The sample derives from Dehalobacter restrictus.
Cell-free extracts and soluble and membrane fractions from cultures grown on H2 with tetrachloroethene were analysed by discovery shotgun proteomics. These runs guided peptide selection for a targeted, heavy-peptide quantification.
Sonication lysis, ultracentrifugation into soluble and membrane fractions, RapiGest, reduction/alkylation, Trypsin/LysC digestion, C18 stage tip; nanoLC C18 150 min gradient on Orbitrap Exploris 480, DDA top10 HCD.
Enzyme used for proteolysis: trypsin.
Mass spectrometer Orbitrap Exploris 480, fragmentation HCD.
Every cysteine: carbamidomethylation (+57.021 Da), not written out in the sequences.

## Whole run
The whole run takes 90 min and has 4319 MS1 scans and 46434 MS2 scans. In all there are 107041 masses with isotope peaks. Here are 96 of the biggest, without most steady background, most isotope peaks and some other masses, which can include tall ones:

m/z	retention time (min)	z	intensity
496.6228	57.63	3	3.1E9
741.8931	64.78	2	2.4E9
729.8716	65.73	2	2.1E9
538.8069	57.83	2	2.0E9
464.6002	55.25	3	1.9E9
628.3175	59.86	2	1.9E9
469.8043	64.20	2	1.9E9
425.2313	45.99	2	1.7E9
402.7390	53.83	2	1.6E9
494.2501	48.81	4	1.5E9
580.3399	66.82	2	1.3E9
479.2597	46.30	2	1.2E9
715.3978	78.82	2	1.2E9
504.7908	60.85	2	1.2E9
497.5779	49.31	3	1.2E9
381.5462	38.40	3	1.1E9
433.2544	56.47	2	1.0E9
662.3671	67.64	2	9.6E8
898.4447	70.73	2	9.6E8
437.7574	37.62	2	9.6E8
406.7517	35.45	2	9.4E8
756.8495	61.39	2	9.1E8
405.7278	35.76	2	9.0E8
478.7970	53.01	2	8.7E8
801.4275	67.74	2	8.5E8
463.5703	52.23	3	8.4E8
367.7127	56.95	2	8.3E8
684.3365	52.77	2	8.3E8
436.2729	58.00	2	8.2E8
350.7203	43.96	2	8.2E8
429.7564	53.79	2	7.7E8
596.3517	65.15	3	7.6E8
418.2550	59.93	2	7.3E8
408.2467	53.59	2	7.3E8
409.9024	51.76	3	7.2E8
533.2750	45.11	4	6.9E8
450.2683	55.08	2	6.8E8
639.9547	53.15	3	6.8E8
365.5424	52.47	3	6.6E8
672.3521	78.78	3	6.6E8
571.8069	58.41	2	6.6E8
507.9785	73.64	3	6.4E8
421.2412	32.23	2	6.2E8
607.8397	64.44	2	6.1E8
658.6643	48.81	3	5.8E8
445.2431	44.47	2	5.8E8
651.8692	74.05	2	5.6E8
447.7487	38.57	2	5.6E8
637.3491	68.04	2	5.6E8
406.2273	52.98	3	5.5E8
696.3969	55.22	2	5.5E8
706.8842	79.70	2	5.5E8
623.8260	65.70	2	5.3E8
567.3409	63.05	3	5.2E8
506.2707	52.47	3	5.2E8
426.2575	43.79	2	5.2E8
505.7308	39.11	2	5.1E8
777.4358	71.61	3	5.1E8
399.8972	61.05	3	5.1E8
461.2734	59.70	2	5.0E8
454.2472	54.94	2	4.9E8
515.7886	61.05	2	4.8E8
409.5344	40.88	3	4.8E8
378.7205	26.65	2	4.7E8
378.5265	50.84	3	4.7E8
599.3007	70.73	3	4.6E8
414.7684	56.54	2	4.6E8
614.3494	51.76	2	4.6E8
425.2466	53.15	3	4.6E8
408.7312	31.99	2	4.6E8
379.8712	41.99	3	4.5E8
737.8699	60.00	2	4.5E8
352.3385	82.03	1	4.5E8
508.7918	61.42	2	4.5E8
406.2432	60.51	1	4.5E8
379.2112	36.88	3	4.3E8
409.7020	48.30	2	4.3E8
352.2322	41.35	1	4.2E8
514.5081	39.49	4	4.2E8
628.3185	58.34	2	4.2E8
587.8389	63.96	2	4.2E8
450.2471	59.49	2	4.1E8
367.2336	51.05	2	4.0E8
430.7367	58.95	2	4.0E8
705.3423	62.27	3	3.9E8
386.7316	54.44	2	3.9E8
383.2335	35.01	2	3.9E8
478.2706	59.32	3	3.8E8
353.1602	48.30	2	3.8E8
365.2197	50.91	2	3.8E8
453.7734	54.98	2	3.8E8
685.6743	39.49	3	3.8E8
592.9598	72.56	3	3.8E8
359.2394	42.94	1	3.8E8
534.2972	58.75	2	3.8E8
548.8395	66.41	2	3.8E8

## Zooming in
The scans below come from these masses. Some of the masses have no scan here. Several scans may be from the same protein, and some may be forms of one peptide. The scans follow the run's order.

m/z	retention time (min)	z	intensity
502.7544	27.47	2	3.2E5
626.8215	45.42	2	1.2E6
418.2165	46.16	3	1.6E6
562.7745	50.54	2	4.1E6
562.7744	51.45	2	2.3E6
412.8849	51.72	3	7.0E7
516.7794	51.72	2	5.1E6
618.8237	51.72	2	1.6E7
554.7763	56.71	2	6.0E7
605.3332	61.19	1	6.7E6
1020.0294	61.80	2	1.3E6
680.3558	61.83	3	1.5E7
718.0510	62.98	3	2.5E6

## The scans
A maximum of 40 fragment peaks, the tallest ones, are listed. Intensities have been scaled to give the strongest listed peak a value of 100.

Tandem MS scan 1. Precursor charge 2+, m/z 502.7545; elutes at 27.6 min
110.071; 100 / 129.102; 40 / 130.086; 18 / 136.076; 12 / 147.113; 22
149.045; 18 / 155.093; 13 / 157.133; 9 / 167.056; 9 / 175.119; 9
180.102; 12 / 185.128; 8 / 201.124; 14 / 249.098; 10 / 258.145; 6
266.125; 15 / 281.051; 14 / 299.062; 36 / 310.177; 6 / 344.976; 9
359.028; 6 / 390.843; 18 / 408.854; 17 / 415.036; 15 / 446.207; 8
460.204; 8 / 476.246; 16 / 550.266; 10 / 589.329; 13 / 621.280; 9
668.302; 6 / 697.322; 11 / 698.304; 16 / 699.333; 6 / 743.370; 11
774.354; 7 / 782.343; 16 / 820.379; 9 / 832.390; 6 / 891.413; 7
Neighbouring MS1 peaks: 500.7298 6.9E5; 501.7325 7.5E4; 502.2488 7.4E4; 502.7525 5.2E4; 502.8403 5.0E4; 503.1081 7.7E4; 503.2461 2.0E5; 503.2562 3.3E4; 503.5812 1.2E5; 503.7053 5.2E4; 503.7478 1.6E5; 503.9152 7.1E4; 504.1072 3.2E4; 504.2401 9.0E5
Peak assignments:
  129.10 y1-18
  130.09 y1-17
  147.11 y1
  157.13 a2
  185.13 b2
  201.12 y2-17
  446.21 y9^2+
  621.28 y6
  820.38 y8
  891.41 y9
Top hit: LAAQSNDSAK
Posterior probability: 80%
Competing matches: none of these (confidence 20%)
From: Chemotaxis protein (GQ588_03170, A0A857DFY5), if the peptide is right
Apparently also in the isolation window: HQTTEANHLSGGQK [z=3] - b2 266.13, y5 476.25, y6 589.33, b6 668.30, b7 782.34

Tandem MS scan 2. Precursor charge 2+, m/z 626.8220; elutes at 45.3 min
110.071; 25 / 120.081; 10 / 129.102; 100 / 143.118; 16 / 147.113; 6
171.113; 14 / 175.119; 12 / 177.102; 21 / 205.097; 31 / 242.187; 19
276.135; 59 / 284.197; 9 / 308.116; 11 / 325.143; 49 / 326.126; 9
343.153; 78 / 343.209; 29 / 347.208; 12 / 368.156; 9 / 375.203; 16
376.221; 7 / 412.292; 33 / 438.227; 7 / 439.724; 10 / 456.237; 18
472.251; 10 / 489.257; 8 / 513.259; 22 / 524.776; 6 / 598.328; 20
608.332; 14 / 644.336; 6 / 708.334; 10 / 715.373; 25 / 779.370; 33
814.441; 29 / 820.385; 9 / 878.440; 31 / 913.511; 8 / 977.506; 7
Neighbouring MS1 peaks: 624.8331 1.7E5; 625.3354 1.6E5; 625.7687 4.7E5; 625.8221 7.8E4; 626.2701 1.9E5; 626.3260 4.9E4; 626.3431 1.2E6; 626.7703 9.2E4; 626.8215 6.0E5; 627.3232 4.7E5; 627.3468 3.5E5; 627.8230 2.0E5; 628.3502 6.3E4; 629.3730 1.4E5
Peak assignments:
  120.08 Imm-F
  129.10 y1-18
  147.11 y1
  177.10 a2
  205.10 b2
  276.14 b3
  347.21 a4
  375.20 b4
  439.72 y7^2+
  489.26 y8^2+
  524.78 y9^2+
  644.34 y5-64
  708.33 y5
  715.37 y6-64
  779.37 y6
  814.44 y7-64
  878.44 y7
  913.51 y8-64
  977.51 y8
Top hit: GFAVVAEEM[+15.9949]RK
Posterior probability: 99%
Competing matches: none close
From: Chemotaxis protein (GQ588_03170, A0A857DFY5)

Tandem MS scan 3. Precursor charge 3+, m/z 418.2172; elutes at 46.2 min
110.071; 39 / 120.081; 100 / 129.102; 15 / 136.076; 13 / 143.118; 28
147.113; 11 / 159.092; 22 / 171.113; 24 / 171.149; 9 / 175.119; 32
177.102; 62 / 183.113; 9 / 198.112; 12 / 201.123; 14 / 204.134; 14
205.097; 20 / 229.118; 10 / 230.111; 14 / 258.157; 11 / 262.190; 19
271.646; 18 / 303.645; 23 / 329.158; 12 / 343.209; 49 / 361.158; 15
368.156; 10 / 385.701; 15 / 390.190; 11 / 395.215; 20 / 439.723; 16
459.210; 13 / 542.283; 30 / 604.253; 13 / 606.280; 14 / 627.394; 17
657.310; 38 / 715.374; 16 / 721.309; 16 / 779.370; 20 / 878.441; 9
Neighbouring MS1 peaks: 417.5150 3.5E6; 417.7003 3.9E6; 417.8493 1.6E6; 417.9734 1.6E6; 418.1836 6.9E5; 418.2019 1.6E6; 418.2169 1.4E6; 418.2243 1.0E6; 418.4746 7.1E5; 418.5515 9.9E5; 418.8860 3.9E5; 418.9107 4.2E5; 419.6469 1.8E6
Same neutral mass as scan 2, in a different charge state. The peaks in common include that scan's b2, y1, y6, y7 and y7^2+.
Peak assignments:
  120.08 Imm-F
  129.10 y1-18
  147.11 y1
  177.10 a2
  205.10 b2
  390.19 y6^2+
  439.72 y7^2+
  715.37 y6-64
  779.37 y6
  878.44 y7
Top hit: GFAVVAEEM[+15.9949]RK
Posterior probability: 90%
Competing matches: none close
From: Chemotaxis protein (GQ588_03170, A0A857DFY5)

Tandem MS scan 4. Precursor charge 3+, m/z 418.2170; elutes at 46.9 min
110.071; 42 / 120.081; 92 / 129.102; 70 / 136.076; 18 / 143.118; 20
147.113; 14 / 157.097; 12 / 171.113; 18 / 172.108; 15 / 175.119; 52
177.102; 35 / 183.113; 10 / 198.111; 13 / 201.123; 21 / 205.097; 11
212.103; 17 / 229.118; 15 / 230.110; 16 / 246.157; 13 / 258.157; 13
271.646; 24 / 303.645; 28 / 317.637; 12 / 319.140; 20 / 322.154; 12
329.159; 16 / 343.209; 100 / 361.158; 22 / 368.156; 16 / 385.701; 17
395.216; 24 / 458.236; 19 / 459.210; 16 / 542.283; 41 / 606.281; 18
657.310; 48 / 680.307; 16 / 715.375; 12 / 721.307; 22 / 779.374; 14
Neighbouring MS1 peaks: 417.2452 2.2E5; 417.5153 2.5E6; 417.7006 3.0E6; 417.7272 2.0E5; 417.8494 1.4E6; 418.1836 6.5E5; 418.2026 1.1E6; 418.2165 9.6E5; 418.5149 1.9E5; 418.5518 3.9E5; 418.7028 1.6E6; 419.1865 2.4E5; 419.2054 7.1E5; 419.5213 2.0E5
The same neutral mass as scan 2, in a different charge state, but 2 min later. The peaks in common include scan 2's b2, y1 and y6.
Peak assignments:
  120.08 Imm-F
  129.10 y1-18
  147.11 y1
  177.10 a2
  205.10 b2
  715.38 y6-64
  779.37 y6
Top hit: GFAVVAEEM[+15.9949]RK
Posterior probability: 90%
Competing matches: none close
From: Chemotaxis protein (GQ588_03170, A0A857DFY5)

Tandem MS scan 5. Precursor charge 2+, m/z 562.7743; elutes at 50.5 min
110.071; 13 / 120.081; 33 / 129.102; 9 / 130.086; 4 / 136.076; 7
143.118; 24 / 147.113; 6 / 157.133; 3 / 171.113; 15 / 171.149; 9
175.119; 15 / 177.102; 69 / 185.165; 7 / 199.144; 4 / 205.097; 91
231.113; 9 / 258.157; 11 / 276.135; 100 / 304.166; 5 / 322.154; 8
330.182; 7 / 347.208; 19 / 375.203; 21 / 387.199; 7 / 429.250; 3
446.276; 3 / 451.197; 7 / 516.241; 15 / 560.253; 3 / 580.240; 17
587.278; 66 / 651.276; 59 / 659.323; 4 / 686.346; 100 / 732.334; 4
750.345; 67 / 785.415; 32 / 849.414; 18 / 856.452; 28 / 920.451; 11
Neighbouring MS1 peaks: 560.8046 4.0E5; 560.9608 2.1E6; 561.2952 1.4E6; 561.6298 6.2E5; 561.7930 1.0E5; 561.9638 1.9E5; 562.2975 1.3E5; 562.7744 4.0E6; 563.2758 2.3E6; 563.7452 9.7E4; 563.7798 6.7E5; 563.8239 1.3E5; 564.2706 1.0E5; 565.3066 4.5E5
Relative to scan 2, the neutral mass is about 128.10 Da lighter. The peaks in common include scan 2's b2, b3 and b4. Shifted by that mass: scan 2's y5 to 580.24 (y4 here), y6 to 651.28 (y5 here), y7 to 750.35 (y6 here), y8 to 849.41 (y7 here).
Peak assignments:
  120.08 Imm-F
  143.12 internal AV-28
  171.11 internal AV
  171.15 internal VV-28
  175.12 y1
  177.10 a2
  199.14 internal VV
  205.10 b2
  258.16 y2-64
  276.14 b3
  322.15 y2
  347.21 a4
  375.20 b4
  387.20 y3-64
  451.20 y3
  516.24 y4-64
  580.24 y4
  587.28 y5-64
  651.28 y5
  686.35 y6-64
  732.33 y6-18
  750.35 y6
  785.42 y7-64
  849.41 y7
  856.45 y8-64
  920.45 y8
Top hit: GFAVVAEEM[+15.9949]R
Posterior probability: 99%
Competing matches: none close
From: Chemotaxis protein (GQ588_03170, A0A857DFY5)

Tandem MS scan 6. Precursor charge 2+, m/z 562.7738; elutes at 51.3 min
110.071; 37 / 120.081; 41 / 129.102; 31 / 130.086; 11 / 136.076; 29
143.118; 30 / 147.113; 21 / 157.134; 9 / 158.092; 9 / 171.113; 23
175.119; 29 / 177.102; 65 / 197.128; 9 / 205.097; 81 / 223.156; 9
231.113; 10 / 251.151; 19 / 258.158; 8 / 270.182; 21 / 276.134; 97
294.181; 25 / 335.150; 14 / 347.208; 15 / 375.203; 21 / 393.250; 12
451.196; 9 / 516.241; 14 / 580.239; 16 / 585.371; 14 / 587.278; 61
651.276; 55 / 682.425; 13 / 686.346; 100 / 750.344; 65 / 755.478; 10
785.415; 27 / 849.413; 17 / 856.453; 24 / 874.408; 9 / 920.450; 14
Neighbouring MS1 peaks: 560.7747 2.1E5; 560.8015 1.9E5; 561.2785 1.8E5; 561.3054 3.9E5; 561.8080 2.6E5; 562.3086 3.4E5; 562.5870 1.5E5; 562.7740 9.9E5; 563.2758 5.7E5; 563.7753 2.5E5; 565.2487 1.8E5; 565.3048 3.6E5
The same precursor as scan 5. Shared peaks include scan 5's b4, y1, y3, y4, y5, y6, y7 and y8.
Peak assignments:
  120.08 Imm-F
  143.12 internal AV-28
  158.09 y1-17
  171.11 internal AV
  175.12 y1
  177.10 a2
  205.10 b2
  258.16 y2-64
  270.18 internal AVV
  276.13 b3
  347.21 a4
  375.20 b4
  451.20 y3
  516.24 y4-64
  580.24 y4
  587.28 y5-64
  651.28 y5
  686.35 y6-64
  750.34 y6
  785.42 y7-64
  849.41 y7
  856.45 y8-64
  920.45 y8
Top hit: GFAVVAEEM[+15.9949]R
Posterior probability: 99%
Competing matches: none close
From: Chemotaxis protein (GQ588_03170, A0A857DFY5)

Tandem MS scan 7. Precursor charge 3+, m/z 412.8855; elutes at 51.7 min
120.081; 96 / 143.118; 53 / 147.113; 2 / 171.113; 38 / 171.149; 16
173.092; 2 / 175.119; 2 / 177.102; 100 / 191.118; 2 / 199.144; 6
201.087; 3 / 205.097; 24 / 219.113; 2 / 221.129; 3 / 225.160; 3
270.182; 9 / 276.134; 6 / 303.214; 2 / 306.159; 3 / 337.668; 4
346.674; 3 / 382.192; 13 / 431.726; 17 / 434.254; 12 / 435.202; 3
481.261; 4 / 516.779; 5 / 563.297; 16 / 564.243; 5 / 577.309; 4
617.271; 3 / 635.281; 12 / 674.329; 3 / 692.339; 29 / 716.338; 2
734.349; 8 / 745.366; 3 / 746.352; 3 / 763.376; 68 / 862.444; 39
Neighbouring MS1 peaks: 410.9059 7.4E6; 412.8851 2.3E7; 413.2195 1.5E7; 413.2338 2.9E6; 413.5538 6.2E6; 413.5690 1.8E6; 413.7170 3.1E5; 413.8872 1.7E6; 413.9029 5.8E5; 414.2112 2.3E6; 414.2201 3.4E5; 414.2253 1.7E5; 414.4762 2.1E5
Compared with scan 4, this peptide measures about 15.99 Da lighter. Recurring here: that scan's b2 and y1. Shifted by that mass: scan 4's y6 to 763.38.
Peak assignments:
  120.08 Imm-F
  143.12 internal AV-28
  147.11 y1
  171.11 internal AV
  171.15 internal VV-28
  173.09 internal AE-28
  177.10 a2
  191.12 internal FA-28
  199.14 internal VV
  201.09 internal AE
  205.10 b2
  219.11 internal FA
  270.18 internal AVV
  276.13 b3
  303.21 y2
  337.67 y5-18^2+
  346.67 y5^2+
  382.19 y6^2+
  431.73 y7^2+
  434.25 y3
  481.26 y8^2+
  516.78 y9^2+
  563.30 y4
  674.33 y5-18
  692.34 y5
  745.37 y6-18
  746.35 y6-17
  763.38 y6
  862.44 y7
Top hit: GFAVVAEEMRK
Posterior probability: 99%
Competing matches: none close
From: Chemotaxis protein (GQ588_03170, A0A857DFY5)

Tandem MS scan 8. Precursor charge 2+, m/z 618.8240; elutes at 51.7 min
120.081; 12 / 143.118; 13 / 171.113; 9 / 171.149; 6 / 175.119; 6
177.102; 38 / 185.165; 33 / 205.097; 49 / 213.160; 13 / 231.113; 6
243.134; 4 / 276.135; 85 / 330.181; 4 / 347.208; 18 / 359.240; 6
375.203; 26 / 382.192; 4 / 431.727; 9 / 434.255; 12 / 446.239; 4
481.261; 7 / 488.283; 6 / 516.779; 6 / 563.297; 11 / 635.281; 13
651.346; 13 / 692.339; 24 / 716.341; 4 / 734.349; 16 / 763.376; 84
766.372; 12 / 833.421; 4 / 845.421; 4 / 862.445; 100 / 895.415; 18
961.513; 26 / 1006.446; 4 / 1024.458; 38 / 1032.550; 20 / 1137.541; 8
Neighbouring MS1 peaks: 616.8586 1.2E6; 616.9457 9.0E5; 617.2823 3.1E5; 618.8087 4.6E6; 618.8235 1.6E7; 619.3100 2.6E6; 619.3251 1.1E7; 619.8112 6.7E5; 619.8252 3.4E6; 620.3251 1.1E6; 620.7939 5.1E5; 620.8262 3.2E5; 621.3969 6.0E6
Same neutral mass as scan 7, in a different charge state and at about the same time. Recurring here: scan 7's y4, y5, y6, y6^2+, y7, y7^2+, y8^2+ and y9^2+.
Peak assignments:
  120.08 Imm-F
  143.12 internal AV-28
  171.11 internal AV
  177.10 a2
  205.10 b2
  276.14 b3
  347.21 a4
  375.20 b4
  382.19 y6^2+
  431.73 y7^2+
  434.26 y3
  481.26 y8^2+
  516.78 y9^2+
  563.30 y4
  692.34 y5
  763.38 y6
  845.42 y7-17
  862.45 y7
  961.51 y8
  1032.55 y9
Top hit: GFAVVAEEMRK
Posterior probability: 99%
Competing matches: none close
From: Chemotaxis protein (GQ588_03170, A0A857DFY5)

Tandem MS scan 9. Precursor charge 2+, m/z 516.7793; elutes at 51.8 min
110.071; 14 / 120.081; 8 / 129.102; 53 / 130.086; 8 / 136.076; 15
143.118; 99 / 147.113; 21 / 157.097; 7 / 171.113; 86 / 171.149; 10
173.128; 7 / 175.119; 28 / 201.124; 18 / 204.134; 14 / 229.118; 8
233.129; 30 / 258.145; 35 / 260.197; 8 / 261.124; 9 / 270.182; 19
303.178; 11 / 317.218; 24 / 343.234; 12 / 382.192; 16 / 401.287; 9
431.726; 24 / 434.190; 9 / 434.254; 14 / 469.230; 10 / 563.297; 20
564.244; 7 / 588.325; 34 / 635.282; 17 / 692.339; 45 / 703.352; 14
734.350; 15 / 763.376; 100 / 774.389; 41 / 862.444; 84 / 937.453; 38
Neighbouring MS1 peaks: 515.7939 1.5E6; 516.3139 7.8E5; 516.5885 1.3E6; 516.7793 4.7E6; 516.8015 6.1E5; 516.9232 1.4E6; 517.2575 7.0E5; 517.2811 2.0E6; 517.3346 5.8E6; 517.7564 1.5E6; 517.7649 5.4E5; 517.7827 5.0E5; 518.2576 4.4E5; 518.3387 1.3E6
Against scan 8, the neutral mass is about 204.09 Da lighter. The two peak together, so the shorter may have broken off the longer in the ion source. Recurring here: that scan's y3, y4, y5, y6, y6^2+, y7 and y7^2+. Moved by the same mass: that scan's b4 to 171.11 (b2 here).
Peak assignments:
  129.10 y1-18
  130.09 y1-17
  143.12 a2
  147.11 y1
  171.11 b2
  270.18 b3
  382.19 y6^2+
  431.73 y7^2+
  434.25 y3
  563.30 y4
  692.34 y5
  763.38 y6
  862.44 y7
Top hit: AVVAEEMRK
Posterior probability: 99%
Competing matches: none close
From: Chemotaxis protein (GQ588_03170, A0A857DFY5)

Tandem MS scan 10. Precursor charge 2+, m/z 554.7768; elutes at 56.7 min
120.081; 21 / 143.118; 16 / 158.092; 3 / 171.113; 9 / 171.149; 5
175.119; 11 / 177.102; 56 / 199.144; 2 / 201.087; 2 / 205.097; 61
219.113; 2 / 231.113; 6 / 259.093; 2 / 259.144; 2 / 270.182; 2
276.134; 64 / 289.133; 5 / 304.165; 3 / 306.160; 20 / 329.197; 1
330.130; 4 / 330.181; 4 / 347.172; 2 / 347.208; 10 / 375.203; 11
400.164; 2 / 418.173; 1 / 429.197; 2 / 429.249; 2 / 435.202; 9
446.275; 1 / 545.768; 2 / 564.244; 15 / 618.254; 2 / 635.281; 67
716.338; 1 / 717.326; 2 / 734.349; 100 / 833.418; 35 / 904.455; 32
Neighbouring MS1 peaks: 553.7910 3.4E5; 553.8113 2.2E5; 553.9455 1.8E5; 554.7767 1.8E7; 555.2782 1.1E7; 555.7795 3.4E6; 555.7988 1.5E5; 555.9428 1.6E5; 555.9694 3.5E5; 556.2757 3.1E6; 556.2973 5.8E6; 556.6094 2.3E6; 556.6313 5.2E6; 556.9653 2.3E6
Compared with scan 6, this peptide measures about 15.99 Da lighter. Shared peaks include scan 6's b2, b3, b4 and y1. Moved by the same mass: that scan's y3 to 435.20, y4 to 564.24, y5 to 635.28, y6 to 734.35, y7 to 833.42.
Peak assignments:
  120.08 Imm-F
  143.12 internal AV-28
  158.09 y1-17
  171.11 internal AV
  171.15 internal VV-28
  175.12 y1
  177.10 a2
  199.14 internal VV
  201.09 internal AE
  205.10 b2
  219.11 internal FA
  259.09 internal EE
  270.18 internal AVV
  276.13 b3
  289.13 y2-17
  306.16 y2
  330.13 internal AEE
  347.21 a4
  375.20 b4
  418.17 y3-17
  429.20 internal VAEE
  435.20 y3
  545.77 p-18^2+
  564.24 y4
  618.25 y5-17
  635.28 y5
  716.34 y6-18
  717.33 y6-17
  734.35 y6
  833.42 y7
  904.46 y8
Top hit: GFAVVAEEMR
Posterior probability: 99%
Competing matches: none close
From: Chemotaxis protein (GQ588_03170, A0A857DFY5)

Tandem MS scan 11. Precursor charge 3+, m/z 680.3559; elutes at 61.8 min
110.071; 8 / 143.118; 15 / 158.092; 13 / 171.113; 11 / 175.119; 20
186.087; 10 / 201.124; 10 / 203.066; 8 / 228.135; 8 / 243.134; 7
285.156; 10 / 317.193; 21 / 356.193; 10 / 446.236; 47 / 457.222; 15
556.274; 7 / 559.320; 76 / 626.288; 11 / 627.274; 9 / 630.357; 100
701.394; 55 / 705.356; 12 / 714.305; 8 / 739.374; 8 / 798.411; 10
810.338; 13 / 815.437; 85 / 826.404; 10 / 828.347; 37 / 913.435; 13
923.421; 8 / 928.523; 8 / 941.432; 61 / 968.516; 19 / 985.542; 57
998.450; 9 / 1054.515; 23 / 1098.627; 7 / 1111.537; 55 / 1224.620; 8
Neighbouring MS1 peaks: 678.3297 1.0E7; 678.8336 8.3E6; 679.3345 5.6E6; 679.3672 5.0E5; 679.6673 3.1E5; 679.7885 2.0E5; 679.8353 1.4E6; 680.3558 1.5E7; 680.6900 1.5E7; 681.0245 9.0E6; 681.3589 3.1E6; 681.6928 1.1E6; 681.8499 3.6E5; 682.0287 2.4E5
Peak assignments:
  110.07 Imm-H
  143.12 internal LG-28
  158.09 y1-17
  171.11 internal LG
  175.12 y1
  186.09 internal NA
  201.12 internal IS
  203.07 b2
  228.14 internal NL
  243.13 internal IE
  285.16 internal GLN
  317.19 y3
  356.19 internal GLNA
  446.24 y4
  556.27 b11^2+
  559.32 y5
  627.27 b6
  630.36 y6
  701.39 y7
  705.36 b14^2+
  714.31 b7
  798.41 y8-17
  810.34 b8-18
  815.44 y8
  828.35 b8
  913.44 a9
  923.42 b9-18
  928.52 y9
  941.43 b9
  968.52 y10-17
  985.54 y10
  1054.52 b10
  1098.63 y11
  1111.54 b11
  1224.62 b12
Top hit: SDISSHSNLLGLNAAIEAAR
Posterior probability: 99%
Competing matches: none close
From: Chemotaxis protein (GQ588_03170, A0A857DFY5)

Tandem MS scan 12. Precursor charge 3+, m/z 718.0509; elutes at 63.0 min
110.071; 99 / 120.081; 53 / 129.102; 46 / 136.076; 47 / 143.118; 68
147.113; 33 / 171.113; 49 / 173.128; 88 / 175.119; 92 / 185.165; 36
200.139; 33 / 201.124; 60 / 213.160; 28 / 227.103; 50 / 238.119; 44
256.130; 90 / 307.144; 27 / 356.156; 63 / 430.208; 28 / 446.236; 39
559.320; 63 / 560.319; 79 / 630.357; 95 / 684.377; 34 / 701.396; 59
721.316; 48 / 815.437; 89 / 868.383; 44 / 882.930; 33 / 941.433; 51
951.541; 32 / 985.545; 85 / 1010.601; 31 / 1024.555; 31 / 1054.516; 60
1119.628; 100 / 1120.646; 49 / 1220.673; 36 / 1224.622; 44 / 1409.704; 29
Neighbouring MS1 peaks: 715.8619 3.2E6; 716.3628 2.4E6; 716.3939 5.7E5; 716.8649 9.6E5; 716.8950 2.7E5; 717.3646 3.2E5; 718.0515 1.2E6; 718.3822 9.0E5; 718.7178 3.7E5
Against scan 11, the neutral mass is about 113.09 Da heavier. Shared peaks include that scan's y1, y4, y5, y6, y7, y8 and y10. Moved by the same mass: scan 11's b8 to 941.43 (b9 here), b9 to 1054.52 (b10 here), b11 to 1224.62 (b12 here).
Peak assignments:
  110.07 Imm-H
  143.12 internal LG-28
  171.11 internal LG
  173.13 a2
  175.12 y1
  201.12 b2
  446.24 y4
  559.32 y5
  630.36 y6
  701.40 y7
  815.44 y8
  941.43 b9
  985.55 y10
  1054.52 b10
  1224.62 b12
Top hit: ISDISSHSNLLGLNAAIEAAR
Posterior probability: 99%
Competing matches: none close
From: Chemotaxis protein (GQ588_03170, A0A857DFY5)

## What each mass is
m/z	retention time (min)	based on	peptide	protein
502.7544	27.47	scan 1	LAAQSNDSAK (uncertain)	Chemotaxis protein (A0A857DFY5), if the peptide is right
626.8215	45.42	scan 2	GFAVVAEEM[+15.9949]RK	Chemotaxis protein (A0A857DFY5)
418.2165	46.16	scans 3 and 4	GFAVVAEEM[+15.9949]RK	Chemotaxis protein (A0A857DFY5)
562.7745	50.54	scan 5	GFAVVAEEM[+15.9949]R	Chemotaxis protein (A0A857DFY5)
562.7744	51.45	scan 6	GFAVVAEEM[+15.9949]R	Chemotaxis protein (A0A857DFY5)
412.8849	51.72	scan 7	GFAVVAEEMRK	Chemotaxis protein (A0A857DFY5)
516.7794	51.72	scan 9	AVVAEEMRK	Chemotaxis protein (A0A857DFY5)
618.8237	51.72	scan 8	GFAVVAEEMRK	Chemotaxis protein (A0A857DFY5)
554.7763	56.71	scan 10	GFAVVAEEMR	Chemotaxis protein (A0A857DFY5)
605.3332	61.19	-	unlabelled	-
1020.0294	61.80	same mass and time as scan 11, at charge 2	SDISSHSNLLGLNAAIEAAR	Chemotaxis protein (A0A857DFY5)
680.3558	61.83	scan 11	SDISSHSNLLGLNAAIEAAR	Chemotaxis protein (A0A857DFY5)
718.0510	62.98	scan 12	ISDISSHSNLLGLNAAIEAAR	Chemotaxis protein (A0A857DFY5)

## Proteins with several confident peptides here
- Scans 2, 3, 4, 5, 6, 7, 8, 9, 10, 11 and 12: 5 peptides of Chemotaxis protein (GQ588_03170, A0A857DFY5). These scans cover residues 177-197 and 204-214 of its 286 residues. Scan 1 may belong here too.